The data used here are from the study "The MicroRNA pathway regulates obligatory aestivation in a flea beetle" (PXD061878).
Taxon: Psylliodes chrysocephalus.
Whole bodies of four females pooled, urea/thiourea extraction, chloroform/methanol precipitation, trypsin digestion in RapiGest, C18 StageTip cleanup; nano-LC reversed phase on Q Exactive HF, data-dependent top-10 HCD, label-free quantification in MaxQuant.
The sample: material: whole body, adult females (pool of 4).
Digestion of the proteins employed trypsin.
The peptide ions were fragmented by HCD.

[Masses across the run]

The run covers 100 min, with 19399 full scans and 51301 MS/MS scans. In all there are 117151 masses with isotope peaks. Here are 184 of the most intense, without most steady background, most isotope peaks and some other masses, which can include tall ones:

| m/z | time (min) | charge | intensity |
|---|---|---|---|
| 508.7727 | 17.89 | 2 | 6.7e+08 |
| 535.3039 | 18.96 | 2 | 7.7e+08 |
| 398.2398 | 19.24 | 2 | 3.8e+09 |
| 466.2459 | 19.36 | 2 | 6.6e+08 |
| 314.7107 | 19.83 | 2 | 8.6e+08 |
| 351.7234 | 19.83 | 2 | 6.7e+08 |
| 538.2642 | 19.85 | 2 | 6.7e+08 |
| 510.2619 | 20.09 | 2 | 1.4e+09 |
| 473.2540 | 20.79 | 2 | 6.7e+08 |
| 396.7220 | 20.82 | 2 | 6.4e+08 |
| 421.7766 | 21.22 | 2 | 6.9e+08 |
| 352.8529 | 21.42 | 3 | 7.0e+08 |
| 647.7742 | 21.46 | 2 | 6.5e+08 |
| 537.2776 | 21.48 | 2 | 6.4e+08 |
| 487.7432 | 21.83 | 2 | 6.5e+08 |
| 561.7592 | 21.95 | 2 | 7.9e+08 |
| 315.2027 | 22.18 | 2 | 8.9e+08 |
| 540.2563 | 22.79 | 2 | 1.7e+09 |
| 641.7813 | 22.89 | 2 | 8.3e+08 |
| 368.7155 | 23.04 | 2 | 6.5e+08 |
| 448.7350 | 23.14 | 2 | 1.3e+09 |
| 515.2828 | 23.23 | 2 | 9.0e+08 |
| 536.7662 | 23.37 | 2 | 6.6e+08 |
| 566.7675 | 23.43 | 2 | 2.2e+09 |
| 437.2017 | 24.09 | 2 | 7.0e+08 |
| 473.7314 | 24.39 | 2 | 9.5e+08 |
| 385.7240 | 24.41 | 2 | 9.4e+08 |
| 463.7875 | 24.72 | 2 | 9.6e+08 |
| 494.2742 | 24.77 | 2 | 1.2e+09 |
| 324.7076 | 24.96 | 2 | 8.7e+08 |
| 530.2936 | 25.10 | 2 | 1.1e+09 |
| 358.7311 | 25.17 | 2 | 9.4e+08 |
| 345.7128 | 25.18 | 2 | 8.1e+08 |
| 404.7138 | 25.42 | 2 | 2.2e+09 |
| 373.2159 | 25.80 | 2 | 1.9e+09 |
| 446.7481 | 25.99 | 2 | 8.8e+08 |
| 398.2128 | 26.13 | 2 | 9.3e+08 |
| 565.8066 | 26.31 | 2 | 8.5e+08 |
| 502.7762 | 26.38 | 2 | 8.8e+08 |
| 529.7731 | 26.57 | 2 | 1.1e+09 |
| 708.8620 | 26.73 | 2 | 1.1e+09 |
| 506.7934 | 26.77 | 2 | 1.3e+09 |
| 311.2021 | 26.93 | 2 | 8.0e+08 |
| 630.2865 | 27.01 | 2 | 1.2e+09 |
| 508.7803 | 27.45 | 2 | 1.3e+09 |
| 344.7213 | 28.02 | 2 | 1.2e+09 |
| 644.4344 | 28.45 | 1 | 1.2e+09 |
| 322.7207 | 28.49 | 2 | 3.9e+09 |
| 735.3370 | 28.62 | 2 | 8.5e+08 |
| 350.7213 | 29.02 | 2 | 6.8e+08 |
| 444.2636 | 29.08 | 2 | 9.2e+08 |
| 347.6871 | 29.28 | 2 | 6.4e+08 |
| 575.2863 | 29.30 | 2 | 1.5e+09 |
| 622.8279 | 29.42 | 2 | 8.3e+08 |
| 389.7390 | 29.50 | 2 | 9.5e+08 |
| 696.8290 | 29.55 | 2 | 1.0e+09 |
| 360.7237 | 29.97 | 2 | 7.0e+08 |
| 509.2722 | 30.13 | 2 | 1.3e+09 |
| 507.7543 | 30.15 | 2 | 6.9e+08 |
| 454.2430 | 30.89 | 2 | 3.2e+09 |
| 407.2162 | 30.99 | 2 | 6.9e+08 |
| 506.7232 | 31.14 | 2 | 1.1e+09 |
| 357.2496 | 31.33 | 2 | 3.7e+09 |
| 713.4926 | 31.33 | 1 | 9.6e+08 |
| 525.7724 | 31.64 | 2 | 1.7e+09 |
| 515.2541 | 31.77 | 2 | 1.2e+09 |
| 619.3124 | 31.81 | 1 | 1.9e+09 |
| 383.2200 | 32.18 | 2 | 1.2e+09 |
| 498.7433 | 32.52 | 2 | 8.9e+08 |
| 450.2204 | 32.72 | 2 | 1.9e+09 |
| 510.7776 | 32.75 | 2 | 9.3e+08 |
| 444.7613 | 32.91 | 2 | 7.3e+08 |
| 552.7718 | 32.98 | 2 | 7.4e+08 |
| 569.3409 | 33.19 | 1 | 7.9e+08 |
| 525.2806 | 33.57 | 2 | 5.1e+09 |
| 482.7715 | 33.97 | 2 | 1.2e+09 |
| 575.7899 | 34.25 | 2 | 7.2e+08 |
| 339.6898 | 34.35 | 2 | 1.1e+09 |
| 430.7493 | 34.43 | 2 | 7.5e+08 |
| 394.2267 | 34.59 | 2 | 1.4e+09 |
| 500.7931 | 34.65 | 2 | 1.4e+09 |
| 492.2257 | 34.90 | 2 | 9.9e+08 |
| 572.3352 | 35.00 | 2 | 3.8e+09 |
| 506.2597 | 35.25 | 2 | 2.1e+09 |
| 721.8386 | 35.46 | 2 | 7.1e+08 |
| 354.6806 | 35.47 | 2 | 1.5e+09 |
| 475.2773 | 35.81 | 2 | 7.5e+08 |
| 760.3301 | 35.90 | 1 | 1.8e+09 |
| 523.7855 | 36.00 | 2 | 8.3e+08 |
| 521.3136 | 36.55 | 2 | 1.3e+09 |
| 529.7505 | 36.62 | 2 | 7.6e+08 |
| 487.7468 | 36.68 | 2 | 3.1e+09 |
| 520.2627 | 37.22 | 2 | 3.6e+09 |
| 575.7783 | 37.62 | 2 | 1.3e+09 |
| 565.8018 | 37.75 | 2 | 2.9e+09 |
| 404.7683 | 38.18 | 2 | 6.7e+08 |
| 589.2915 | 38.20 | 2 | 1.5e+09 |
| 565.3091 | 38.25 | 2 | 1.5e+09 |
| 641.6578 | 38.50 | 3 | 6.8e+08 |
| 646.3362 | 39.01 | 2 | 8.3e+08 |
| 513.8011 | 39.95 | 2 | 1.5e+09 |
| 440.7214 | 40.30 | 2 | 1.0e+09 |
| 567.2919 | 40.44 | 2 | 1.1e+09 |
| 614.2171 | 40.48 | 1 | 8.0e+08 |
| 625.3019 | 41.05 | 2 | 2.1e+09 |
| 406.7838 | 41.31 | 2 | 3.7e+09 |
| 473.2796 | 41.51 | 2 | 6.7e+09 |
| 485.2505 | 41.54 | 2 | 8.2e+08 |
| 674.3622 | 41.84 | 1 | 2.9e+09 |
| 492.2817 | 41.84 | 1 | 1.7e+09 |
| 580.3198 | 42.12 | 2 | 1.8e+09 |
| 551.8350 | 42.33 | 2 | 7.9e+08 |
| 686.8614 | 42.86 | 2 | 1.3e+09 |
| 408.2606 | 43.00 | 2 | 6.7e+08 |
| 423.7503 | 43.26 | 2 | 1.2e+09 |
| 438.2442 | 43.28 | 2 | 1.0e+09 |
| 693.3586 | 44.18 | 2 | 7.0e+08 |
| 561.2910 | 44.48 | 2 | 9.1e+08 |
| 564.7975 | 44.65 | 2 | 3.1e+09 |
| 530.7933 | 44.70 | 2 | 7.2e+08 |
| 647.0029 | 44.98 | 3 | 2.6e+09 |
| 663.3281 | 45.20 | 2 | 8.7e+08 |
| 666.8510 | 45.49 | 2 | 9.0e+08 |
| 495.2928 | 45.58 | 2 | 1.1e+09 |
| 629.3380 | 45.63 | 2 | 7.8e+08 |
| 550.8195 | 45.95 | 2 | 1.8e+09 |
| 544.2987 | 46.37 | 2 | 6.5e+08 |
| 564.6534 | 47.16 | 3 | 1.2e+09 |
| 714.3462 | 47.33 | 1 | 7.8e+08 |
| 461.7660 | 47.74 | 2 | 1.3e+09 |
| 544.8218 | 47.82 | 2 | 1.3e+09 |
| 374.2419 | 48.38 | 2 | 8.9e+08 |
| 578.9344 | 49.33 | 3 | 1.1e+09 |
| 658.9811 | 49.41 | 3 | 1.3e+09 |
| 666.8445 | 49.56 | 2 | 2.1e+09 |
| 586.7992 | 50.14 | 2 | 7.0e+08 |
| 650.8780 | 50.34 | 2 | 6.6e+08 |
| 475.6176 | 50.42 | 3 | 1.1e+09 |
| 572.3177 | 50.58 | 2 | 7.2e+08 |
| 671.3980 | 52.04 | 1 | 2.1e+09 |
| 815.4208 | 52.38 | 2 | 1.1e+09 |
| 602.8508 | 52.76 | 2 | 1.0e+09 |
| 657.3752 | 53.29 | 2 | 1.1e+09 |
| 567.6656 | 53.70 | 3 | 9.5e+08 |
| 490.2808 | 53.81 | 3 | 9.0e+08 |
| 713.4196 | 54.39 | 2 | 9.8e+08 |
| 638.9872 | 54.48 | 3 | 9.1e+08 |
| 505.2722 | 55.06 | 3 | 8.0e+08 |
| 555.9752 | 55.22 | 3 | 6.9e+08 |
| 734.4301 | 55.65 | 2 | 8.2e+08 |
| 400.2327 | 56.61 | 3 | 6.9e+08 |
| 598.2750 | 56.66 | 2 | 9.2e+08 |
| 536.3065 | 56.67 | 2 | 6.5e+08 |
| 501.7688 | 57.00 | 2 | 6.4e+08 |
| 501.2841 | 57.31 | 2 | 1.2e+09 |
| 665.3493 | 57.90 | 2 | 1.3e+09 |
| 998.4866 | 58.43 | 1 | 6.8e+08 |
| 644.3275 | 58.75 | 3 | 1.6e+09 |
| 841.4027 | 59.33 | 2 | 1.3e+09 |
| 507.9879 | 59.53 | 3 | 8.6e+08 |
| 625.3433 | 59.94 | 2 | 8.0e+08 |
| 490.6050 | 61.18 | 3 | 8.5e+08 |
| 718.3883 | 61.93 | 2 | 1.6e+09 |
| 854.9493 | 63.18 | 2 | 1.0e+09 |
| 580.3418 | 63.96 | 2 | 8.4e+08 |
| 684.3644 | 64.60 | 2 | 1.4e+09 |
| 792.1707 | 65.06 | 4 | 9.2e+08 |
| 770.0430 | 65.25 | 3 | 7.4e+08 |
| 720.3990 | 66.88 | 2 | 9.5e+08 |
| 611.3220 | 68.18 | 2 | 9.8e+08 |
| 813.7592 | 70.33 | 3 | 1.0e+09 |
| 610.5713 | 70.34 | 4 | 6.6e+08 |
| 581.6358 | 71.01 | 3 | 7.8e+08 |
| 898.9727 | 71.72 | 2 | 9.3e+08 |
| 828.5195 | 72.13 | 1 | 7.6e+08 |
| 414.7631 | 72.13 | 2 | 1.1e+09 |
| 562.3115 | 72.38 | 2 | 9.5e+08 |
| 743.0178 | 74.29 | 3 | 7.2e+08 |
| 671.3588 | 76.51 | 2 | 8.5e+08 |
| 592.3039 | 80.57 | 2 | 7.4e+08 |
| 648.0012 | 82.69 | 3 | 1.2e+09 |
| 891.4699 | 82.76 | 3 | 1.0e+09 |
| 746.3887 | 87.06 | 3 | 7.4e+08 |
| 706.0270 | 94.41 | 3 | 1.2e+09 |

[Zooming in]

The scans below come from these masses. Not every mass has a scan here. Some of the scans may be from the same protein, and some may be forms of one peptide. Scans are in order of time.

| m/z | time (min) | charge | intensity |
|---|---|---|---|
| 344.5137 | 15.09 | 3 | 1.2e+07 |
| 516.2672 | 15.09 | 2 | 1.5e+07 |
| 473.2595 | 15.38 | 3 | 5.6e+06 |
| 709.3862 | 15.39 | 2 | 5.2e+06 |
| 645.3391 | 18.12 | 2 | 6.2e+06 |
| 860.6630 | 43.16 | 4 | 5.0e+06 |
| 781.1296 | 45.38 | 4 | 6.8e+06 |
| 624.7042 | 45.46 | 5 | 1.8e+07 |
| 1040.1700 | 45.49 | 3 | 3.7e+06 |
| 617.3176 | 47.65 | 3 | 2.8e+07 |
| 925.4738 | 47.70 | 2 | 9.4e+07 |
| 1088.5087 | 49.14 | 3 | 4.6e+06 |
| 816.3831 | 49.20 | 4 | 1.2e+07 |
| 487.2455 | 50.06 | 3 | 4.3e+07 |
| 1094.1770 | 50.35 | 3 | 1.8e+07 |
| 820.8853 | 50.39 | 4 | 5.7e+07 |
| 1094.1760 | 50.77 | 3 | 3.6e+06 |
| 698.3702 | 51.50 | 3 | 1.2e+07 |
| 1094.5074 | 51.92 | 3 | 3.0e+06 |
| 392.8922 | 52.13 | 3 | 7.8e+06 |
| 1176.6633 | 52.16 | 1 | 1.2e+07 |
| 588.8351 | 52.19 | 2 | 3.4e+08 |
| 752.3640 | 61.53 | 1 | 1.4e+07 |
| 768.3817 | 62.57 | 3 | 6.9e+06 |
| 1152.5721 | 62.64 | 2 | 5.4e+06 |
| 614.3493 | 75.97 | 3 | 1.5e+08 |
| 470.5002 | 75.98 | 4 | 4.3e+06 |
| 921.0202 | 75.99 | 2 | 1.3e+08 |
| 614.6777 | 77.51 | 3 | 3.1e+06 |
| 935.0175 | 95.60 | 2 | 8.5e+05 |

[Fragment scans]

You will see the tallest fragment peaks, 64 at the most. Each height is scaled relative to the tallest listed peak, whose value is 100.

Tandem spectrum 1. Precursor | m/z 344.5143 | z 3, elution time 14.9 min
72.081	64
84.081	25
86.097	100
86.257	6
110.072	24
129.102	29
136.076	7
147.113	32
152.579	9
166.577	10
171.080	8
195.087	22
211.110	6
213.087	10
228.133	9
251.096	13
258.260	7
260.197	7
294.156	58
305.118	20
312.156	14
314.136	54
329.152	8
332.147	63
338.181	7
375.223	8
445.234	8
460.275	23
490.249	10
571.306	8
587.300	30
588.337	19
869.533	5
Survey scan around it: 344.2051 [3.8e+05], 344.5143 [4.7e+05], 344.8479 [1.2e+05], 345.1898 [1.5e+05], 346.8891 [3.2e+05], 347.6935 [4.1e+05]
Shortlist:
* HGHIPDVEK: firm, 99%
Annotation: 72.081 is Imm-V, 84.081 is Imm-K-NH3, 86.097 is Imm-L/I, 110.072 is Imm-H, 129.102 is y1-H2O, 147.113 is y1, 166.577 is b3^2+, 195.087 is b2, 213.087 is int(PD), 294.156 is y5^2+, 312.156 is int(PDV), 314.136 is b3-H2O, 332.147 is b3, 375.223 is y3, 445.234 is b4, 490.249 is y4, 587.300 is y5

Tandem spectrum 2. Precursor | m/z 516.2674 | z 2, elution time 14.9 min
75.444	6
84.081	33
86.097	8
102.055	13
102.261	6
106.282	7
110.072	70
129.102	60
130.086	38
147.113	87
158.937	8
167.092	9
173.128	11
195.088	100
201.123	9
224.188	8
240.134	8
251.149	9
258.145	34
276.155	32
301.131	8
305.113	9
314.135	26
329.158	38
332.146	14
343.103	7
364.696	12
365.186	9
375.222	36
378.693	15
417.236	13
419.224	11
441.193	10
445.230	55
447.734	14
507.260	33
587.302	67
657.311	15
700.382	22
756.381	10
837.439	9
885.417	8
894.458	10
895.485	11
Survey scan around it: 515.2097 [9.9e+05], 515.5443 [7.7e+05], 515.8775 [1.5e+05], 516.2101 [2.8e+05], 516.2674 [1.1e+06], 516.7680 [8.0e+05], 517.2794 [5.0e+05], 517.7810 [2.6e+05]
Same neutral mass as scan 1, at another charge and at about the same time. The peaks in common include that scan's b2, b3, b4, y1, y3 and y5.
Shortlist:
* HGHIPDVEK: firm, 99%
Annotation: 84.081 is Imm-K-NH3, 86.097 is Imm-L/I, 102.055 is Imm-E, 110.072 is Imm-H, 129.102 is y1-H2O, 130.086 is y1-NH3, 147.113 is y1, 167.092 is a2, 195.088 is b2, 251.149 is int(HI), 258.145 is y2-H2O, 276.155 is y2, 314.135 is b3-H2O, 329.158 is b6^2+, 332.146 is b3, 375.222 is y3, 378.693 is b7^2+, 417.236 is a4, 419.224 is y7^2+, 441.193 is int(PDVE), 445.230 is b4, 447.734 is y8^2+, 507.260 is p-H2O^2+, 587.302 is y5, 657.311 is b6, 700.382 is y6, 756.381 is b7, 837.439 is y7, 885.417 is b8, 894.458 is y8

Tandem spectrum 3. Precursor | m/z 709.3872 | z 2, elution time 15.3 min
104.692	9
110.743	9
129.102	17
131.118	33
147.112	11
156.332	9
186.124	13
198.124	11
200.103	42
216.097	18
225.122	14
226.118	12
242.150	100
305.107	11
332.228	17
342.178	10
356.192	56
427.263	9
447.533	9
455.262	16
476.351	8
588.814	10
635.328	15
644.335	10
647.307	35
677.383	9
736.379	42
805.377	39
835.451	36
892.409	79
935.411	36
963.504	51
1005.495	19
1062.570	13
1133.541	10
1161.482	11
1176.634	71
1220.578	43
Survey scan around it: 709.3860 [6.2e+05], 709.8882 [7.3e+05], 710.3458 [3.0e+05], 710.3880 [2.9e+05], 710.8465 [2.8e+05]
Shortlist:
* LQNVQVTTSN(+0.98)GKK: good, 95%
Annotation: 129.102 is y1-H2O, 147.112 is y1, 186.124 is int(GK), 225.122 is b2-NH3, 242.150 is b2, 332.228 is y3, 342.178 is int(QNV), 356.192 is b3, 427.263 is a4, 455.262 is b4, 588.814 is y11^2+, 635.328 is y6, 644.335 is y12-NH3^2+, 736.379 is y7, 835.451 is y8, 963.504 is y9, 1062.570 is y10, 1176.634 is y11

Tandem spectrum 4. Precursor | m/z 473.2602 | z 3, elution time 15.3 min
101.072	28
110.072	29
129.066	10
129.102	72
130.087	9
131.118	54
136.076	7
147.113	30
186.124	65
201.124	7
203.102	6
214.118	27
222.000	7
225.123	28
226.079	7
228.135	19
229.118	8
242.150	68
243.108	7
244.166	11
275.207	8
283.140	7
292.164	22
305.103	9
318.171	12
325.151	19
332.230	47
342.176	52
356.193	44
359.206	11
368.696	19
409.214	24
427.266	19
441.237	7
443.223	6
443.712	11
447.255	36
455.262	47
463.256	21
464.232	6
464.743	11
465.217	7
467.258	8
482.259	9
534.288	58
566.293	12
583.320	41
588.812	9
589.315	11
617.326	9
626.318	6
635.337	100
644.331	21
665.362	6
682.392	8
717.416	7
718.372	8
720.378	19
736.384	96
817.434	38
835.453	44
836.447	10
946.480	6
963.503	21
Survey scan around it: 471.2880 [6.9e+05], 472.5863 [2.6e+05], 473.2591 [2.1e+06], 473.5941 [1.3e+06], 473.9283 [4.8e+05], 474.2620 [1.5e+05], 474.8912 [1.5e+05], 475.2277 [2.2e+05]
The same neutral mass as scan 3, at another charge and at about the same time. Shared peaks include scan 3's b4, y1, y3, y6, y7, y8, y9 and y11^2+.
Shortlist:
* LQNVQVTTSN(+0.98)GKK: firm, 99%
Annotation: 101.072 is Imm-Q, 129.102 is y1-H2O, 130.087 is y1-NH3, 147.113 is y1, 186.124 is int(GK), 201.124 is int(VT), 203.102 is int(TT), 214.118 is int(NV), 225.123 is b2-NH3, 228.135 is int(VQ), 242.150 is b2, 243.108 is int(QN), 275.207 is y2, 318.171 is y6^2+, 332.230 is y3, 342.176 is int(QNV), 356.193 is b3, 368.696 is y7^2+, 427.266 is a4, 447.255 is y4, 455.262 is b4, 467.258 is p-H2O^3+, 482.259 is y9^2+, 534.288 is y5, 566.293 is b5-NH3, 583.320 is b5, 588.812 is y11^2+, 589.315 is y11^2+ 13C, 617.326 is y6-H2O, 635.337 is y6, 644.331 is y12-NH3^2+, 665.362 is b6-NH3, 682.392 is b6, 718.372 is y7-H2O, 736.384 is y7, 817.434 is y8-H2O, 835.453 is y8, 946.480 is y9-NH3, 963.503 is y9

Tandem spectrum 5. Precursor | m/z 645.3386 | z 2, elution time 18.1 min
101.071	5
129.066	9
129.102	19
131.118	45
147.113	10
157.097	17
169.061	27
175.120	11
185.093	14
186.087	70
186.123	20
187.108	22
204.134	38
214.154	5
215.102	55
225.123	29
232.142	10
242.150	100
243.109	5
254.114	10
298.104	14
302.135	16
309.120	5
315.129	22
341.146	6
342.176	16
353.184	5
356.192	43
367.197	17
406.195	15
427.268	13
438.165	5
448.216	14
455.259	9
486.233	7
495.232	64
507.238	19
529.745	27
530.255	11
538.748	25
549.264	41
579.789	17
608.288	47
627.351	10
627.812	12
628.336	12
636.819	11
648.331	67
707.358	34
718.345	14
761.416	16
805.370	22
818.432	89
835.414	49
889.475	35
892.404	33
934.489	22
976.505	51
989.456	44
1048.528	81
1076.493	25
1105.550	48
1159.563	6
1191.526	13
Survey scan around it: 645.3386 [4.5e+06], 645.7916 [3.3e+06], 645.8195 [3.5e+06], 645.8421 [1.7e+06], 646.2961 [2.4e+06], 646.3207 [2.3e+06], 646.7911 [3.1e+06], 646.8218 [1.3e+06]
Relative to scan 4, this peptide measures about 128.10 Da lighter. The peaks in common include that scan's b2, b3, b4 and y1. Moved by the same mass: scan 4's y3 to 204.134 (y2 here), y5 to 406.195 (y4 here), y6 to 507.238 (y5 here), y7 to 608.288 (y6 here), y8 to 707.358 (y7 here).
Shortlist:
* LQNVQVTTSN(+0.98)GK: firm, 99%
Annotation: 101.071 is Imm-Q, 129.102 is y1-H2O, 147.113 is y1, 186.123 is y2-H2O, 187.108 is y2-NH3, 204.134 is y2, 214.154 is a2, 225.123 is b2-NH3, 242.150 is b2, 302.135 is y3-NH3, 342.176 is int(QNV), 356.192 is b3, 406.195 is y4, 427.268 is a4, 455.259 is b4, 507.238 is y5, 579.789 is y11-H2O^2+, 608.288 is y6, 636.819 is p-NH3^2+, 707.358 is y7, 835.414 is y8, 934.489 is y9, 1048.528 is y10, 1159.563 is y11-NH3

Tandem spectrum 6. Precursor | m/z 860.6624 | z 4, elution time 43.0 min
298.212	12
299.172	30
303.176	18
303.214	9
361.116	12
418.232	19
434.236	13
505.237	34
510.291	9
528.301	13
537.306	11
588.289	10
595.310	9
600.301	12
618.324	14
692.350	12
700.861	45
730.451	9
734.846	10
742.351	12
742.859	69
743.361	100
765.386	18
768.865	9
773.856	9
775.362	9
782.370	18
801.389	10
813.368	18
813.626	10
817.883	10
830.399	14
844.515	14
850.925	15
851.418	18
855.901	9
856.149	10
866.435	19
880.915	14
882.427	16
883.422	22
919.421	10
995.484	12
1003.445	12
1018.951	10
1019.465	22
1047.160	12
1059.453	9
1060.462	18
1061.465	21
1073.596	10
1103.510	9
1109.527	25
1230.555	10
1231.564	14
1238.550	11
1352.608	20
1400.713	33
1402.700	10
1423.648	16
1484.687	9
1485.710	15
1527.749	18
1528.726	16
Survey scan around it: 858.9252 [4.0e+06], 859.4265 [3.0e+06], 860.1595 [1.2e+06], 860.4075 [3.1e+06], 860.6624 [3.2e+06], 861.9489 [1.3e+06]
Shortlist:
* AVQLNFHDGHLEDSIC(+57.02)AEPDDTQNSLNIKR isolated at M+3: good, 85%
Annotation: 299.172 is b3, 303.214 is y2, 361.116 is int(C(+57.02)AE), 528.301 is y9-H2O^2+, 537.306 is y9^2+, 692.350 is y12-NH3^2+, 700.861 is y12^2+, 730.451 is y6, 765.386 is y13^2+, 773.856 is b14-NH3^2+, 782.370 is b14^2+, 830.399 is b15-NH3^2+, 844.515 is y7, 880.915 is y15^2+, 1018.951 is b18^2+, 1073.596 is y9, 1400.713 is y12

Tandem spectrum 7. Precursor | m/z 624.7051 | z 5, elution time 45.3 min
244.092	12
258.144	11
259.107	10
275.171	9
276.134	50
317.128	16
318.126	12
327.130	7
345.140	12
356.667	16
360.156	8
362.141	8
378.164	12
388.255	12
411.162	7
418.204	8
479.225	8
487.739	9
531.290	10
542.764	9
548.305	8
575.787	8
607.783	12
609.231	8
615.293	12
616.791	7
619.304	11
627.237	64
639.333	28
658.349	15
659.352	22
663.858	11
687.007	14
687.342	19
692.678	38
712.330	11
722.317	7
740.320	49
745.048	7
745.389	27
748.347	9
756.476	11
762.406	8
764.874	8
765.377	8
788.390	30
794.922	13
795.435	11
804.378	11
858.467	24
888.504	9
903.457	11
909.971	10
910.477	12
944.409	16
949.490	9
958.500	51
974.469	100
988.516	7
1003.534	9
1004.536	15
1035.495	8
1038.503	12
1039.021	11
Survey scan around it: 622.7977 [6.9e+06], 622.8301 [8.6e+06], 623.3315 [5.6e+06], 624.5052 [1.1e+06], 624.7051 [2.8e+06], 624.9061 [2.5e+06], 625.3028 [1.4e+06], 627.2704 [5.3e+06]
Shortlist:
* SGHETDIFGVC(+57.02)PTEVVQHHESGDLVIQK isolated at M+1: good, 90%
Annotation: 258.144 is y2-NH3, 275.171 is y2, 317.128 is int(GVC(+57.02)), 388.255 is y3, 411.162 is b4, 609.231 is b6-H2O, 627.237 is b6, 639.333 is y17^3+, 687.342 is y12-NH3^2+, 692.678 is y18^3+, 712.330 is a7, 722.317 is b7-H2O, 740.320 is b7, 745.389 is y13^2+, 794.922 is y14^2+, 903.457 is y24^3+, 909.971 is y16^2+, 910.477 is y16^2+ 13C, 944.409 is b9, 949.490 is y17-H2O^2+, 958.500 is y17^2+, 1038.503 is y18^2+

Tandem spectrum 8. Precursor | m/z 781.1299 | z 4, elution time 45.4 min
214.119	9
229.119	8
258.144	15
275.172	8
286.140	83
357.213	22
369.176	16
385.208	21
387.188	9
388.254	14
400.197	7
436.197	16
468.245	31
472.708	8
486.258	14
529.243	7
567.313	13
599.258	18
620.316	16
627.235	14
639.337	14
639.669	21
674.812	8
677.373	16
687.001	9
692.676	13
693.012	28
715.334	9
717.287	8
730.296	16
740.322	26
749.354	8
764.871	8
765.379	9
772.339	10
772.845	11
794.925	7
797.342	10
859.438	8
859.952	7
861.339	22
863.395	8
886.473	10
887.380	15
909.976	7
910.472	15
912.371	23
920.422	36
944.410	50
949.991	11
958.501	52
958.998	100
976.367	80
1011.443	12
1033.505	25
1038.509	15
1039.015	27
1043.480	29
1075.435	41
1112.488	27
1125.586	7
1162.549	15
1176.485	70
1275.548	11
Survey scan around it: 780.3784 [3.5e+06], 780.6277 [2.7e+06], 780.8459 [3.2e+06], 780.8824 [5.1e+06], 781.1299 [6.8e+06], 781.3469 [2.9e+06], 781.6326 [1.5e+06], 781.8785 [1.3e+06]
Shortlist:
* SGHETDIFGVC(+57.02)PTEVVQHHESGDLVIQK isolated at M+3: good, 90%
Annotation: 258.144 is y2-NH3, 275.172 is y2, 286.140 is int(GDL), 385.208 is int(GDLV), 388.254 is y3, 472.708 is b9^2+, 486.258 is y9-NH3^2+, 627.235 is b6, 639.337 is y17^3+, 639.669 is y17^3+ 13C, 692.676 is y18^3+, 693.012 is y18^3+ 13C, 740.322 is b7, 794.925 is y14^2+, 859.438 is y15^2+, 887.380 is b8, 909.976 is y16^2+, 910.472 is y16^2+ 13C, 920.422 is b17-NH3^2+, 944.410 is b9, 949.991 is y17-NH3^2+, 958.501 is y17^2+, 958.998 is y17^2+ 13C, 1038.509 is y18^2+, 1039.015 is y18^2+ 13C, 1043.480 is b10, 1125.586 is y10

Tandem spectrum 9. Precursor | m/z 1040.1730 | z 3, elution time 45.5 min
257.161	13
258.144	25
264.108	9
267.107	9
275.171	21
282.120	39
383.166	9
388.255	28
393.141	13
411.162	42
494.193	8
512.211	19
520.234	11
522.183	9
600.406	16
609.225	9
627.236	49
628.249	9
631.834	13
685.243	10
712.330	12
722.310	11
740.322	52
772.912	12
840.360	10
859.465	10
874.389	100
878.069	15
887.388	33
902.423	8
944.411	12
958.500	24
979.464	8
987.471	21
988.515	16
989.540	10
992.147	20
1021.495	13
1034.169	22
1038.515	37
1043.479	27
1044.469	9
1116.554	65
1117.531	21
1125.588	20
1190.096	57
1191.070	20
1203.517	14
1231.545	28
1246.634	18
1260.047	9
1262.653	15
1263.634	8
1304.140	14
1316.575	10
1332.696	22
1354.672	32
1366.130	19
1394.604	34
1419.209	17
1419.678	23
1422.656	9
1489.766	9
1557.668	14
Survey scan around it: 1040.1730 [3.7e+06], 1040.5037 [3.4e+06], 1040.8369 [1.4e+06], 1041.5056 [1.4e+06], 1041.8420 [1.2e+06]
Shortlist:
* SGHETDIFGVC(+57.02)PTEVVQHHESGDLVIQK: firm, 99%
Annotation: 257.161 is y2-H2O, 258.144 is y2-NH3, 264.108 is b3-H2O, 267.107 is int(HE), 275.171 is y2, 282.120 is b3, 383.166 is a4, 388.255 is y3, 411.162 is b4, 494.193 is b5-H2O, 512.211 is b5, 600.406 is y5, 609.225 is b6-H2O, 627.236 is b6, 631.834 is y11^2+, 712.330 is a7, 722.310 is b7-H2O, 740.322 is b7, 887.388 is b8, 944.411 is b9, 958.500 is y17^2+, 988.515 is y9, 992.147 is y26^3+, 1034.169 is p-H2O^3+, 1038.515 is y18^2+, 1043.479 is b10, 1116.554 is y20^2+, 1125.588 is y10, 1190.096 is y21^2+, 1203.517 is b11, 1246.634 is y22^2+, 1260.047 is b23^2+, 1262.653 is y11, 1304.140 is y23^2+, 1316.575 is b24^2+, 1354.672 is y24^2+, 1366.130 is b25^2+, 1419.209 is y25^2+, 1422.656 is b26^2+, 1489.766 is y13

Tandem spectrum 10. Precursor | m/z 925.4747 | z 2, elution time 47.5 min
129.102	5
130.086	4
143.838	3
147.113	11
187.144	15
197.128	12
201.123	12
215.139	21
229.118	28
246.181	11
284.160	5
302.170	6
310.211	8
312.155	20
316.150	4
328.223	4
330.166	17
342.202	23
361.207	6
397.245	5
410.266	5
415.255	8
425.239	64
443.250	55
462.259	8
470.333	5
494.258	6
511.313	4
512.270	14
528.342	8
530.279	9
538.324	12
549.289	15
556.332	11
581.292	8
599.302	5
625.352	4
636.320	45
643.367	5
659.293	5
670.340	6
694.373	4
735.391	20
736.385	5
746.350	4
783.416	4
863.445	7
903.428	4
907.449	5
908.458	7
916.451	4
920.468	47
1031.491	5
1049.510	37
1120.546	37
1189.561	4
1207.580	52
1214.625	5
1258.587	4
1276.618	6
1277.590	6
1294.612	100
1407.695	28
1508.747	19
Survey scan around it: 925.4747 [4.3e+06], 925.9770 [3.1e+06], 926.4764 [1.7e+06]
Shortlist:
* IDITLSSAEGQVSSTDVK: firm, 99%
Annotation: 129.102 is y1-H2O, 130.086 is y1-NH3, 147.113 is y1, 187.144 is int(IT-CO), 197.128 is int(IT-H2O), 201.123 is a2, 215.139 is int(IT), 229.118 is b2, 246.181 is y2, 284.160 is int(TLS-H2O), 302.170 is int(TLS), 310.211 is int(ITL-H2O), 312.155 is int(DIT-H2O), 316.150 is int(TDV), 328.223 is int(ITL), 330.166 is int(DIT), 342.202 is b3, 361.207 is y3, 415.255 is a4, 425.239 is b4-H2O, 443.250 is b4, 462.259 is y4, 528.342 is a5, 538.324 is b5-H2O, 549.289 is y5, 556.332 is b5, 625.352 is b6-H2O, 636.320 is y6, 643.367 is b6, 735.391 is y7, 863.445 is y8, 920.468 is y9, 1031.491 is y10-H2O, 1049.510 is y10, 1120.546 is y11, 1189.561 is y12-H2O, 1207.580 is y12, 1214.625 is b12, 1277.590 is y13-NH3, 1294.612 is y13, 1407.695 is y14, 1508.747 is y15

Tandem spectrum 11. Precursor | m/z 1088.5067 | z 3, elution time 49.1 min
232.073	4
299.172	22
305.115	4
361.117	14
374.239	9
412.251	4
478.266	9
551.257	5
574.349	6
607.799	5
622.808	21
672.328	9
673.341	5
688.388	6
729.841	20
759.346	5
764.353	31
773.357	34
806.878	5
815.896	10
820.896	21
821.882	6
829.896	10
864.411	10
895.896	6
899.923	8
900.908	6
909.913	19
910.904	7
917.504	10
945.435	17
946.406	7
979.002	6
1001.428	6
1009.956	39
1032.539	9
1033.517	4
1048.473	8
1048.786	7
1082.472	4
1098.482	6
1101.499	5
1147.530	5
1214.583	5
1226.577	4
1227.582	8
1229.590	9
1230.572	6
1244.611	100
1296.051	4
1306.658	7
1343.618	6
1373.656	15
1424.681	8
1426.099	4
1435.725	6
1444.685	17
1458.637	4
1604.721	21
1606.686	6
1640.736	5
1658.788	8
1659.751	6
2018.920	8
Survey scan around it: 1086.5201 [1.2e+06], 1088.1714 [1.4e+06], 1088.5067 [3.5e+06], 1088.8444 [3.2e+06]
Shortlist:
* AVQLN(-17.03)FHDGHLEDSIC(+57.02)AEPDDTQNSLNIK: speculative, 25%
Annotation: 299.172 is b3, 361.117 is int(C(+57.02)AE), 374.239 is y3, 412.251 is b4, 574.349 is y5, 622.808 is y11^2+, 688.388 is y6, 821.882 is b15-NH3^2+, 917.504 is y8, 1001.428 is b18-H2O^2+, 1032.539 is y9, 1227.582 is y11-NH3, 1244.611 is y11, 1296.051 is y23-NH3^2+, 1373.656 is y12, 1444.685 is y13, 1604.721 is y14, 1659.751 is b15

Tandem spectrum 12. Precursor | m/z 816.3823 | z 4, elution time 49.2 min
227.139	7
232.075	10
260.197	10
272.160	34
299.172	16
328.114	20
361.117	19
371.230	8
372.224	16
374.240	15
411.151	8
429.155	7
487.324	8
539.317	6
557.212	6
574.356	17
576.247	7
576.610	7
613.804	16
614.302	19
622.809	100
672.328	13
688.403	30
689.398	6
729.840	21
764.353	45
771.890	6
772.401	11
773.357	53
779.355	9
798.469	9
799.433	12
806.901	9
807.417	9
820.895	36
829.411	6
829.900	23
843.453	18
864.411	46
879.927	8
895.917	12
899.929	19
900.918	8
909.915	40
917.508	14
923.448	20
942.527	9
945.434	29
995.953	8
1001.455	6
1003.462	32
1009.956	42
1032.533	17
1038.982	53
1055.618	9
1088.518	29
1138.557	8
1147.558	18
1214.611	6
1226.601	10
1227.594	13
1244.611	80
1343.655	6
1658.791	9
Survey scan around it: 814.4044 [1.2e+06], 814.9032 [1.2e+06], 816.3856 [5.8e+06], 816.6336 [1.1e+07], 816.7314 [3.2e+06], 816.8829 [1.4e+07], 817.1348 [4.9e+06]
Shortlist:
* AVQLNFHD(-18.01)GHLEDSIC(+57.02)AEPDDTQNSLNIK: fair, 75%
Annotation: 232.075 is int(C(+57.02)A), 260.197 is y2, 299.172 is b3, 328.114 is int(PDD), 361.117 is int(C(+57.02)AE), 374.240 is y3, 487.324 is y4, 574.356 is y5, 613.804 is y11-H2O^2+, 614.302 is y11-NH3^2+, 622.809 is y11^2+, 672.328 is b12^2+, 688.403 is y6, 729.840 is b13^2+, 764.353 is b14-H2O^2+, 773.357 is b14^2+, 799.433 is y7-NH3, 820.895 is b15-H2O^2+, 829.900 is b15^2+, 900.918 is b16-H2O^2+, 909.915 is b16^2+, 917.508 is y8, 945.434 is b17^2+, 1009.956 is b18^2+, 1032.533 is y9, 1147.558 is y10, 1214.611 is b11, 1226.601 is y11-H2O, 1227.594 is y11-NH3, 1244.611 is y11, 1343.655 is b12, 1658.791 is b15

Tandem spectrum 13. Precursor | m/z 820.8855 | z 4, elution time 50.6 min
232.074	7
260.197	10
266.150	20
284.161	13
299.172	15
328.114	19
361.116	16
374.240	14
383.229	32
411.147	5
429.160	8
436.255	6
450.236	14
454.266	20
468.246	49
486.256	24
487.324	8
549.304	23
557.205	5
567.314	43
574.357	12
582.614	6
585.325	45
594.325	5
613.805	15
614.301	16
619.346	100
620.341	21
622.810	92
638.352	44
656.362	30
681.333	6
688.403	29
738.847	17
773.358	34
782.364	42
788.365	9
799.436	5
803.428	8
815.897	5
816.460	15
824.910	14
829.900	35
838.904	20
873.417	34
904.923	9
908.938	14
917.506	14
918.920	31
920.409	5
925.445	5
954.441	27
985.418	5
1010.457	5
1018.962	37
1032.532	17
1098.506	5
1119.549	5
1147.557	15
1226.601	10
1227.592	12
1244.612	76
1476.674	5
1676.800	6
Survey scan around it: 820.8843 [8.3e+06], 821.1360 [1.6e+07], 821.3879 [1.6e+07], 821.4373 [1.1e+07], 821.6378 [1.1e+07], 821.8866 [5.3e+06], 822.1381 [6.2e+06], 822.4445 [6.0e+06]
Shortlist:
* AVQLNFHDGHLEDSIC(+57.02)AEPDDTQNSLNIK: firm, 99%
Annotation: 232.074 is int(C(+57.02)A), 260.197 is y2, 299.172 is b3, 328.114 is int(PDD), 361.116 is int(C(+57.02)AE), 374.240 is y3, 429.160 is int(PDDT), 487.324 is y4, 574.357 is y5, 613.805 is y11-H2O^2+, 614.301 is y11-NH3^2+, 622.810 is y11^2+, 681.333 is b12^2+, 688.403 is y6, 738.847 is b13^2+, 773.358 is b14-H2O^2+, 782.364 is b14^2+, 799.436 is y7-NH3, 816.460 is y7, 829.900 is b15-H2O^2+, 838.904 is b15^2+, 917.506 is y8, 918.920 is b16^2+, 925.445 is b8, 954.441 is b17^2+, 1018.962 is b18^2+, 1032.532 is y9, 1147.557 is y10, 1226.601 is y11-H2O, 1227.592 is y11-NH3, 1244.612 is y11, 1476.674 is b13, 1676.800 is b15

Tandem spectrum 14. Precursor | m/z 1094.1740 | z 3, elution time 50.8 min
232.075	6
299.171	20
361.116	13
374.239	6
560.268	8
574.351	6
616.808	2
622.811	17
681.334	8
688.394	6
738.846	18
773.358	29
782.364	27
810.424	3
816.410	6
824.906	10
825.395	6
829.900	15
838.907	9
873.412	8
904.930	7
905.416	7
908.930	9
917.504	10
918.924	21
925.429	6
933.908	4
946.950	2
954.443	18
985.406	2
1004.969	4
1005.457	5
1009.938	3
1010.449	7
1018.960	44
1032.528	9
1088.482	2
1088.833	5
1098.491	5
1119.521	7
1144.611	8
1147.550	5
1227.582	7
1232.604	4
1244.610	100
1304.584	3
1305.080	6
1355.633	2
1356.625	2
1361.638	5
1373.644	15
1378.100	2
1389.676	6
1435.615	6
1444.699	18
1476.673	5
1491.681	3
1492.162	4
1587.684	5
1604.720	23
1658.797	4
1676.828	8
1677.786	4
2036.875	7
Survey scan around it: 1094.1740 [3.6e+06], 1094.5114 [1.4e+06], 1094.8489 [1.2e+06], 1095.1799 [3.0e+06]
Same neutral mass as scan 13, in a different charge state and at about the same time. Recurring here: scan 13's y3, y5, y6, y8, y9, y10, y11 and y11^2+.
Shortlist:
* AVQLNFHDGHLEDSIC(+57.02)AEPDDTQNSLNIK: firm, 99%
Annotation: 232.075 is int(C(+57.02)A), 299.171 is b3, 361.116 is int(C(+57.02)AE), 374.239 is y3, 560.268 is b10^2+, 574.351 is y5, 616.808 is b11^2+, 622.811 is y11^2+, 681.334 is b12^2+, 688.394 is y6, 738.846 is b13^2+, 773.358 is b14-H2O^2+, 782.364 is b14^2+, 810.424 is b7, 829.900 is b15-H2O^2+, 838.907 is b15^2+, 917.504 is y8, 918.924 is b16^2+, 954.443 is b17^2+, 1009.938 is b18-H2O^2+, 1010.449 is b18-NH3^2+, 1018.960 is b18^2+, 1032.528 is y9, 1088.482 is p-NH3^3+, 1119.521 is b10, 1147.550 is y10, 1227.582 is y11-NH3, 1232.604 is b11, 1244.610 is y11, 1304.584 is y23^2+, 1305.080 is y23^2+ 13C, 1355.633 is y12-H2O, 1356.625 is y12-NH3, 1361.638 is b12, 1373.644 is y12, 1378.100 is y24^2+, 1444.699 is y13, 1476.673 is b13, 1491.681 is y26^2+, 1587.684 is y14-NH3, 1604.720 is y14, 1658.797 is b15-H2O, 1676.828 is b15, 2036.875 is b18

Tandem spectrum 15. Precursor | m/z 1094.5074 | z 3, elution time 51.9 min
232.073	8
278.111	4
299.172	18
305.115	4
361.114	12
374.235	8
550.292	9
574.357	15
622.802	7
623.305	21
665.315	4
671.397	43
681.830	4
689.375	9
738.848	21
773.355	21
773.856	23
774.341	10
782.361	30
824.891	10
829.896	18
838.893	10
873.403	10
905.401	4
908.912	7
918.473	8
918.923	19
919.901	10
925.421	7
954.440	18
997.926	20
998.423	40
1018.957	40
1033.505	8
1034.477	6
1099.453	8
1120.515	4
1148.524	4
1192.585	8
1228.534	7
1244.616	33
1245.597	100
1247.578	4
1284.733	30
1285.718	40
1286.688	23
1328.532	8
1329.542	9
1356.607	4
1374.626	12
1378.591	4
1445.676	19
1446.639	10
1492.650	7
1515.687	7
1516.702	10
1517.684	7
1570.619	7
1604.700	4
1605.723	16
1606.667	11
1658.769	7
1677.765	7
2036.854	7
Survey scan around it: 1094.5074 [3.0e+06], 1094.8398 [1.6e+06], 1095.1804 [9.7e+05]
Against scan 13, this peptide measures about 0.99 Da heavier. Recurring here: that scan's b13^2+, b14^2+, b15^2+, b16^2+, b17^2+, b18^2+, y3 and y5. Shifted by that mass: scan 13's y6 to 689.375, y8 to 918.473, y9 to 1033.505, y10 to 1148.524, y11 to 1245.597.
Shortlist:
* AVQLNFHDGHLEDSIC(+57.02)AEPDDTQN(+0.98)SLNIK: good, 95%
Annotation: 232.073 is int(C(+57.02)A), 299.172 is b3, 361.114 is int(C(+57.02)AE), 374.235 is y3, 574.357 is y5, 623.305 is y11^2+, 689.375 is y6, 738.848 is b13^2+, 773.355 is b14-H2O^2+, 773.856 is b14-NH3^2+, 782.361 is b14^2+, 829.896 is b15-H2O^2+, 838.893 is b15^2+, 918.473 is y8, 918.923 is b16^2+, 954.440 is b17^2+, 1018.957 is b18^2+, 1033.505 is y9, 1148.524 is y10, 1245.597 is y11, 1356.607 is y12-H2O, 1374.626 is y12, 1378.591 is y24^2+, 1445.676 is y13, 1605.723 is y14, 1658.769 is b15-H2O

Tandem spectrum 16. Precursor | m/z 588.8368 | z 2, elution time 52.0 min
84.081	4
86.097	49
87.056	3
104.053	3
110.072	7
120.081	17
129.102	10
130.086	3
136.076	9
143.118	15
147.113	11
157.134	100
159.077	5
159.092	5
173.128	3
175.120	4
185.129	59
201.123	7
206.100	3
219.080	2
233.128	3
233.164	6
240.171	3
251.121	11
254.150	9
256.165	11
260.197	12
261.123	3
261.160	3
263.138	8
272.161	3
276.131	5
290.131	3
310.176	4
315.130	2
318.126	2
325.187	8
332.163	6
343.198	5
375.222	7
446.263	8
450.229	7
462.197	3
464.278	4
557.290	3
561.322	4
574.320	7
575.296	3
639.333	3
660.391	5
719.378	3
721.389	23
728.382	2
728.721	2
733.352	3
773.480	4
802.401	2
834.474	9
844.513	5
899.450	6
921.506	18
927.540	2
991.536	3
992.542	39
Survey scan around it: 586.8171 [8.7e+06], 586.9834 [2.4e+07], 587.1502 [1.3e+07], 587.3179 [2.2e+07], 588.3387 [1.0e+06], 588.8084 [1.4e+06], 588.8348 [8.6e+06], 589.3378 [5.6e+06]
Shortlist:
* AIASLFQADLK: firm, 99%
Annotation: 84.081 is Imm-K-NH3, 86.097 is Imm-L/I, 120.081 is Imm-F, 129.102 is y1-H2O, 130.086 is y1-NH3, 147.113 is y1, 157.134 is a2, 159.077 is int(AS), 173.128 is int(SL-CO), 185.129 is b2, 201.123 is int(SL), 233.164 is int(LF-CO), 254.150 is int(IAS-H2O), 256.165 is b3, 260.197 is y2, 261.160 is int(LF), 272.161 is int(IAS), 315.130 is int(QAD), 325.187 is b4-H2O, 343.198 is b4, 375.222 is y3, 446.263 is y4, 462.197 is int(FQAD), 557.290 is y5-NH3, 574.320 is y5, 721.389 is y6, 834.474 is y7, 921.506 is y8, 992.542 is y9

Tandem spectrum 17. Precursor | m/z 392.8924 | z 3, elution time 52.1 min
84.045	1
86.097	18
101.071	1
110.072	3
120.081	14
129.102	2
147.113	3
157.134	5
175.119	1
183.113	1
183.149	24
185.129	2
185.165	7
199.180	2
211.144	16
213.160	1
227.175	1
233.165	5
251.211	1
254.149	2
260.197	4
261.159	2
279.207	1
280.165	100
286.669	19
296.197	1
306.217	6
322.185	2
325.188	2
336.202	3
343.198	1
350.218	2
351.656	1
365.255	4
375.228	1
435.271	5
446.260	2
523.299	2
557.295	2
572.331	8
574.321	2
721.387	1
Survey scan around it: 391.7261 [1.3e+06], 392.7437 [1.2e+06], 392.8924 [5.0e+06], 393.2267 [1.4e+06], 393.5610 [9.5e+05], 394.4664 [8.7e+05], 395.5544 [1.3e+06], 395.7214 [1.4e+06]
The same neutral mass as scan 16, at another charge and at about the same time. Shared peaks include scan 16's b2, b4, y1, y2, y3, y4, y5 and y6.
Shortlist:
* AIASLFQADLK: firm, 99%
Annotation: 84.045 is Imm-Q-NH3, 86.097 is Imm-L/I, 101.071 is Imm-Q, 120.081 is Imm-F, 129.102 is y1-H2O, 147.113 is y1, 157.134 is a2, 185.129 is b2, 260.197 is y2, 325.188 is b4-H2O, 343.198 is b4, 375.228 is y3, 446.260 is y4, 557.295 is y5-NH3, 574.321 is y5, 721.387 is y6

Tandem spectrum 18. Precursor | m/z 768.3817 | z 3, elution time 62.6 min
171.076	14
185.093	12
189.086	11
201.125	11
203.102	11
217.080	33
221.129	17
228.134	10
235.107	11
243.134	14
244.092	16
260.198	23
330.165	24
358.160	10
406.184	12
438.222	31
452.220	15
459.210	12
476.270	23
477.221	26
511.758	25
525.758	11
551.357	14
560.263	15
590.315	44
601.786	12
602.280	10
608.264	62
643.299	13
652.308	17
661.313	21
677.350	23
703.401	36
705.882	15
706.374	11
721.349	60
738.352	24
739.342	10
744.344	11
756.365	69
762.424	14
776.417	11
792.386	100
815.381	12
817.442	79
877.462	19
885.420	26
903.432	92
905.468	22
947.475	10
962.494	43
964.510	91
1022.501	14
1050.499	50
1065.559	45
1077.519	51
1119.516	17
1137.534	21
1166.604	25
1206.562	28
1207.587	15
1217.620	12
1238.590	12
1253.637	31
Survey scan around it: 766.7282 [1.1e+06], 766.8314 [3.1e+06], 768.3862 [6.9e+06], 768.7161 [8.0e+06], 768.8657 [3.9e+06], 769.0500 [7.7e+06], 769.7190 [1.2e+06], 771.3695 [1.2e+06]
Shortlist:
* ENLRQDFFSTTFNLNSEIK: firm, 99%
Annotation: 171.076 is int(ST-H2O), 185.093 is int(TT-H2O), 189.086 is int(ST), 203.102 is int(TT), 217.080 is int(SE), 228.134 is int(NL), 235.107 is int(FS), 243.134 is int(EI), 244.092 is b2, 260.198 is y2, 330.165 is int(SEI), 452.220 is b7^2+, 476.270 is y4, 525.758 is b8^2+, 560.263 is b9-H2O^2+, 590.315 is y5, 661.313 is b11-H2O^2+, 703.401 is y6, 738.352 is b6-H2O, 739.342 is b6-NH3, 756.365 is b6, 817.442 is y7, 885.420 is b7-H2O, 903.432 is b7, 947.475 is y8-NH3, 964.510 is y8, 1022.501 is a8, 1050.499 is b8, 1065.559 is y9, 1119.516 is b9-H2O, 1137.534 is b9, 1166.604 is y10, 1238.590 is b10, 1253.637 is y11

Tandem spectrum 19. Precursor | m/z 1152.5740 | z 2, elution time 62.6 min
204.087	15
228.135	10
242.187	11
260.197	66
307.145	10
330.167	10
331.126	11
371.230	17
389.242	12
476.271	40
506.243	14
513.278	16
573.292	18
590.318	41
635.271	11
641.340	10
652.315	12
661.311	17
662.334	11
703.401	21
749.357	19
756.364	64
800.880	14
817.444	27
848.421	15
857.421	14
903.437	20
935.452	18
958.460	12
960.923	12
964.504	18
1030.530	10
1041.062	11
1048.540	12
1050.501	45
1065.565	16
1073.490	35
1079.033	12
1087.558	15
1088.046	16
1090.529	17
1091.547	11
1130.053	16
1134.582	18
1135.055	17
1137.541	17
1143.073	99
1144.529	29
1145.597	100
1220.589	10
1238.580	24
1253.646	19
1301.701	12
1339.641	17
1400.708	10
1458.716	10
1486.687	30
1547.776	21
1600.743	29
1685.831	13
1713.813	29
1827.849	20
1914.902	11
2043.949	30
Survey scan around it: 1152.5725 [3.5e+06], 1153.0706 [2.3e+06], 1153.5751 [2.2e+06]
Shortlist:
* ENLRQDFFSTTFNLNSEIK isolated at M+1: firm, 99%
Annotation: 228.135 is int(NL), 242.187 is y2-H2O, 260.197 is y2, 330.167 is int(SEI), 331.126 is int(NSE), 371.230 is y3-H2O, 389.242 is y3, 476.271 is y4, 513.278 is b4, 573.292 is y5-NH3, 590.318 is y5, 641.340 is b5, 661.311 is b11-H2O^2+, 703.401 is y6, 756.364 is b6, 800.880 is b13^2+, 817.444 is y7, 848.421 is b14-H2O^2+, 857.421 is b14^2+, 903.437 is b7, 964.504 is y8, 1030.530 is y17^2+, 1048.540 is y9-NH3, 1050.501 is b8, 1065.565 is y9, 1079.033 is b18^2+, 1087.558 is y18^2+, 1137.541 is b9, 1143.073 is p-H2O^2+, 1220.589 is b10-H2O, 1238.580 is b10, 1253.646 is y11, 1339.641 is b11, 1400.708 is y12, 1486.687 is b12, 1547.776 is y13, 1600.743 is b13, 1685.831 is a14, 1713.813 is b14, 1827.849 is b15, 1914.902 is b16, 2043.949 is b17

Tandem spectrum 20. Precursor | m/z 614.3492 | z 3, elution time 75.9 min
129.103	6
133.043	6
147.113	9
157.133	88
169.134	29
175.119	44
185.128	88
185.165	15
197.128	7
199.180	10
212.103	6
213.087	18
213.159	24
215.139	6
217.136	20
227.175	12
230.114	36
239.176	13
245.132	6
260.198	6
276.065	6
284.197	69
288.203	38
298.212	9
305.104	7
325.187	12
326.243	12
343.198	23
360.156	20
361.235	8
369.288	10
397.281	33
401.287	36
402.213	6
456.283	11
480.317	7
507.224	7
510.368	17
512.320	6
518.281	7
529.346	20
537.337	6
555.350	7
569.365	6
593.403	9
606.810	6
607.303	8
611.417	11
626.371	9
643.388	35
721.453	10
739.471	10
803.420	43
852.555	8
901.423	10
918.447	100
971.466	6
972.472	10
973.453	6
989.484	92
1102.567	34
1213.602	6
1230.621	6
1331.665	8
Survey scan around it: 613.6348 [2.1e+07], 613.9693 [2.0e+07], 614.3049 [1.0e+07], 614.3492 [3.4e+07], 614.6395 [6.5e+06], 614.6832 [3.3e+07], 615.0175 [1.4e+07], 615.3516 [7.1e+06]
Shortlist:
* ALVLLTQLADC(+57.02)NQLLR: firm, 99%
Annotation: 133.043 is Imm-C(cam), 157.133 is a2, 175.119 is y1, 185.128 is b2, 185.165 is int(LV-CO), 197.128 is int(LT-H2O), 199.180 is int(LL-CO), 212.103 is int(TQ-H2O), 213.159 is int(LV), 215.139 is int(LT), 227.175 is int(LL), 230.114 is int(TQ), 276.065 is int(DC(+57.02)), 284.197 is b3, 288.203 is y2, 325.187 is int(LTQ-H2O), 326.243 is int(LVL), 343.198 is int(LTQ), 369.288 is a4, 397.281 is b4, 401.287 is y3, 402.213 is y6^2+, 456.283 is int(LLTQ), 510.368 is b5, 512.320 is y4-NH3, 529.346 is y4, 593.403 is b6-H2O, 606.810 is y10-H2O^2+, 607.303 is y10-NH3^2+, 611.417 is b6, 643.388 is y5, 739.471 is b7, 803.420 is y6, 852.555 is b8, 901.423 is y7-NH3, 918.447 is y7, 971.466 is y8-H2O, 989.484 is y8, 1102.567 is y9, 1213.602 is y10-NH3, 1230.621 is y10, 1331.665 is y11

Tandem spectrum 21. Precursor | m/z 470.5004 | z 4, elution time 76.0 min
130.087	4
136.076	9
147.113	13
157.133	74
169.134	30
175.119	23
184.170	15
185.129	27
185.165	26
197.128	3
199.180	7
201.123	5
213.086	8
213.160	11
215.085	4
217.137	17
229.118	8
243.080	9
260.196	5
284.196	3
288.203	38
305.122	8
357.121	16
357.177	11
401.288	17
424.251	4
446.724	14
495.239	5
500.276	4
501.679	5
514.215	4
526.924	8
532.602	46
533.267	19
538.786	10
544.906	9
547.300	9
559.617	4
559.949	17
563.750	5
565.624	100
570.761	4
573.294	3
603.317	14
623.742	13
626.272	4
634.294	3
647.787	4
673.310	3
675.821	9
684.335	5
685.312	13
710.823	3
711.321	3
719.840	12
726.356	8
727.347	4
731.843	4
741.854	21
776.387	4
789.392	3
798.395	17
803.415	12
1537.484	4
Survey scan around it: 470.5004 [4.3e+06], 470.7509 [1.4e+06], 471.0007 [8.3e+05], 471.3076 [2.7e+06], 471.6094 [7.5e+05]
Against scan 20, this peptide measures about 37.95 Da heavier. The peaks in common include that scan's b2, b3, y1, y2, y3 and y6.
Shortlist:
* ALVLLTQLADC(+57.02)NQLLR with a calcium ion in place of two protons (+37.947 Da) (unlocalised): good, 90%
Annotation: 157.133 is a2, 175.119 is y1, 185.129 is b2, 284.196 is b3, 288.203 is y2, 401.288 is y3, 514.215 is y8^2+, 570.761 is y9^2+, 626.272 is y10-NH3^2+, 685.312 is y11^2+, 741.854 is y12^2+, 789.392 is y13-H2O^2+, 798.395 is y13^2+, 803.415 is y6

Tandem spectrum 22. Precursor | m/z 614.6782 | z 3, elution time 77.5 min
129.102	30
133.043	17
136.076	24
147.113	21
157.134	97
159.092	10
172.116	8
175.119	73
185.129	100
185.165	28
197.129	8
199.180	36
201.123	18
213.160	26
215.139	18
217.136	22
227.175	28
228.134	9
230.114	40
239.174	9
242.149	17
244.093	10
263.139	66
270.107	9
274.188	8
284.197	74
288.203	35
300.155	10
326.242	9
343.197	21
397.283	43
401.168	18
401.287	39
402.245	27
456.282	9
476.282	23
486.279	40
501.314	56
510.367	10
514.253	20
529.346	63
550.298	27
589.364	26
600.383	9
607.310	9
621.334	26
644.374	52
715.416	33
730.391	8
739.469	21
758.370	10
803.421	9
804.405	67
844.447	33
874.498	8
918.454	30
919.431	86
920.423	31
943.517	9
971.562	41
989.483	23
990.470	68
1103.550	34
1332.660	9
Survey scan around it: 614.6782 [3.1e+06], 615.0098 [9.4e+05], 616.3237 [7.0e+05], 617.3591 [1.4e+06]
Compared with scan 20, this peptide measures about 0.99 Da heavier. The peaks in common include that scan's b3, b4, b5, b7, y1, y2, y3 and y4. Moved by the same mass: scan 20's y5 to 644.374, y6 to 804.405, y7 to 919.431, y8 to 990.470, y9 to 1103.550.
Shortlist:
* ALVLLTQLADC(+57.02)N(+0.98)QLLR: firm, 98%
Annotation: 133.043 is Imm-C(cam), 157.134 is a2, 175.119 is y1, 185.129 is b2, 185.165 is int(LV-CO), 197.129 is int(LT-H2O), 199.180 is int(LL-CO), 213.160 is int(LV), 215.139 is int(LT), 227.175 is int(LL), 230.114 is int(TQ), 242.149 is int(QL), 244.093 is int(N(+0.98)Q), 284.197 is b3, 288.203 is y2, 300.155 is int(LAD), 326.242 is int(LVL), 343.197 is int(LTQ), 397.283 is b4, 401.287 is y3, 456.282 is int(LLTQ), 510.367 is b5, 529.346 is y4, 607.310 is y10-H2O^2+, 644.374 is y5, 739.469 is b7, 804.405 is y6, 919.431 is y7, 990.470 is y8, 1103.550 is y9, 1332.660 is y11

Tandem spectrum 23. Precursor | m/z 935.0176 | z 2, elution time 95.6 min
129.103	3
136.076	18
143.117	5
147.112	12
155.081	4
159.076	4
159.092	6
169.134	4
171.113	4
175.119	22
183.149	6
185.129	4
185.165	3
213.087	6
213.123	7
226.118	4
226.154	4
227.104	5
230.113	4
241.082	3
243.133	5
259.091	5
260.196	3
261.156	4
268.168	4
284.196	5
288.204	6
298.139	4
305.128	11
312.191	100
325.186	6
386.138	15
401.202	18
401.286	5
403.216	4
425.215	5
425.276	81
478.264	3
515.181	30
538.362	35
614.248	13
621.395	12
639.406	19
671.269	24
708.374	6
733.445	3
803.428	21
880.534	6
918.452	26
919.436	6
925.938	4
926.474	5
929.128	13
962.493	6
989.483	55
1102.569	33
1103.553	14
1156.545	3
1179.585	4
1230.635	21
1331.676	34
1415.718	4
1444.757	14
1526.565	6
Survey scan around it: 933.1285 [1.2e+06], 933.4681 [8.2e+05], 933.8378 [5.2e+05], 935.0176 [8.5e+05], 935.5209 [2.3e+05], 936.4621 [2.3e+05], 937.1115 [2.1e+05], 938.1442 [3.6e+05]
Against scan 20, this peptide measures about 27.99 Da heavier. The peaks in common include scan 20's y2, y3, y6, y7, y8, y9, y10 and y11. Moved by the same mass: scan 20's b2 to 213.123, b3 to 312.191, b4 to 425.276, b5 to 538.362, b6 to 639.406.
Shortlist:
* (+27.99)-ALVLLTQLADC(+57.02)NQLLR: good, 90%
Annotation: 175.119 is y1, 185.129 is a2, 213.123 is b2, 230.113 is int(TQ), 284.196 is a3, 288.204 is y2, 312.191 is b3, 401.286 is y3, 425.276 is b4, 538.362 is b5, 621.395 is b6-H2O, 639.406 is b6, 803.428 is y6, 918.452 is y7, 989.483 is y8, 1102.569 is y9, 1230.635 is y10, 1331.676 is y11, 1444.757 is y12

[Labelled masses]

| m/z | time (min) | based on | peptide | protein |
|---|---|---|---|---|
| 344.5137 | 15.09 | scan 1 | HGHIPDVEK | Apolipophorin (A0A9P0CET2) |
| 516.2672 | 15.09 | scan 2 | HGHIPDVEK | Apolipophorin (A0A9P0CET2) |
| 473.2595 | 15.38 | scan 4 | LQNVQVTTSN(+0.98)GKK | Apolipophorin (A0A9P0CET2) |
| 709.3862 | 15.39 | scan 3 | LQNVQVTTSN(+0.98)GKK | Apolipophorin (A0A9P0CET2) |
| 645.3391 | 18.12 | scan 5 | LQNVQVTTSN(+0.98)GK | Apolipophorin (A0A9P0CET2) |
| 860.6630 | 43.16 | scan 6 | AVQLNFHDGHLEDSIC(+57.02)AEPDDTQNSLNIKR isolated at M+3 | Apolipophorin (A0A9P0CET2) |
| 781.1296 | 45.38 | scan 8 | SGHETDIFGVC(+57.02)PTEVVQHHESGDLVIQK isolated at M+3 | Apolipophorin (A0A9P0CET2) |
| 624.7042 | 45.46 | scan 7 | SGHETDIFGVC(+57.02)PTEVVQHHESGDLVIQK isolated at M+1 | Apolipophorin (A0A9P0CET2) |
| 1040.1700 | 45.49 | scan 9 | SGHETDIFGVC(+57.02)PTEVVQHHESGDLVIQK | Apolipophorin (A0A9P0CET2) |
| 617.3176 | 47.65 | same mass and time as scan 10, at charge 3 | IDITLSSAEGQVSSTDVK | Apolipophorin (A0A9P0CET2) |
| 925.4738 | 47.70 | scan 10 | IDITLSSAEGQVSSTDVK | Apolipophorin (A0A9P0CET2) |
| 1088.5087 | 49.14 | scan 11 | AVQLN(-17.03)FHDGHLEDSIC(+57.02)AEPDDTQNSLNIK (only a guess) | Apolipophorin (A0A9P0CET2), if the peptide is right |
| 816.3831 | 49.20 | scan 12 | AVQLNFHD(-18.01)GHLEDSIC(+57.02)AEPDDTQNSLNIK (uncertain) | Apolipophorin (A0A9P0CET2), if the peptide is right |
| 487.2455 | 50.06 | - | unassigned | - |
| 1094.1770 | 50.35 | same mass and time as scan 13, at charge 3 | AVQLNFHDGHLEDSIC(+57.02)AEPDDTQNSLNIK | Apolipophorin (A0A9P0CET2) |
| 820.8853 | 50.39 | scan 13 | AVQLNFHDGHLEDSIC(+57.02)AEPDDTQNSLNIK | Apolipophorin (A0A9P0CET2) |
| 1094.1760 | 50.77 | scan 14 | AVQLNFHDGHLEDSIC(+57.02)AEPDDTQNSLNIK | Apolipophorin (A0A9P0CET2) |
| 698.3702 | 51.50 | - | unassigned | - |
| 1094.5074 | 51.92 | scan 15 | AVQLNFHDGHLEDSIC(+57.02)AEPDDTQN(+0.98)SLNIK | Apolipophorin (A0A9P0CET2) |
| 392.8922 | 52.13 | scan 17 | AIASLFQADLK | Apolipophorin (A0A9P0CET2) |
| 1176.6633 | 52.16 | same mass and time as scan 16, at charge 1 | AIASLFQADLK | Apolipophorin (A0A9P0CET2) |
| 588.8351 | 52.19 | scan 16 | AIASLFQADLK | Apolipophorin (A0A9P0CET2) |
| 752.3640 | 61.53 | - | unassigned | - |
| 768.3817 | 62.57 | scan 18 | ENLRQDFFSTTFNLNSEIK | Apolipophorin (A0A9P0CET2) |
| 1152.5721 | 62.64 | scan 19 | ENLRQDFFSTTFNLNSEIK isolated at M+1 | Apolipophorin (A0A9P0CET2) |
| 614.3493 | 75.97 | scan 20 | ALVLLTQLADC(+57.02)NQLLR | Apolipophorin (A0A9P0CET2) |
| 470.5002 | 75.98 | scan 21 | ALVLLTQLADC(+57.02)NQLLR with a calcium ion in place of two protons (+37.947 Da); the site is not settled | Apolipophorin (A0A9P0CET2) |
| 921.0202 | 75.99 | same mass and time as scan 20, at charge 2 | ALVLLTQLADC(+57.02)NQLLR | Apolipophorin (A0A9P0CET2) |
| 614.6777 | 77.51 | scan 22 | ALVLLTQLADC(+57.02)N(+0.98)QLLR | Apolipophorin (A0A9P0CET2) |
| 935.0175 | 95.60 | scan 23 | (+27.99)-ALVLLTQLADC(+57.02)NQLLR | Apolipophorin (A0A9P0CET2) |

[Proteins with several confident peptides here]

- Scans 1, 2, 3, 4, 5, 6, 7, 8, 9, 10, 13, 14, 15, 16, 17, 18, 19, 20, 21, 22 and 23: 10 peptides of Apolipophorin (PSYICH_LOCUS3168, A0A9P0CET2). These scans cover residues 55-179 and 190-208 of its 3356 residues. Scans 11 and 12 may belong here too.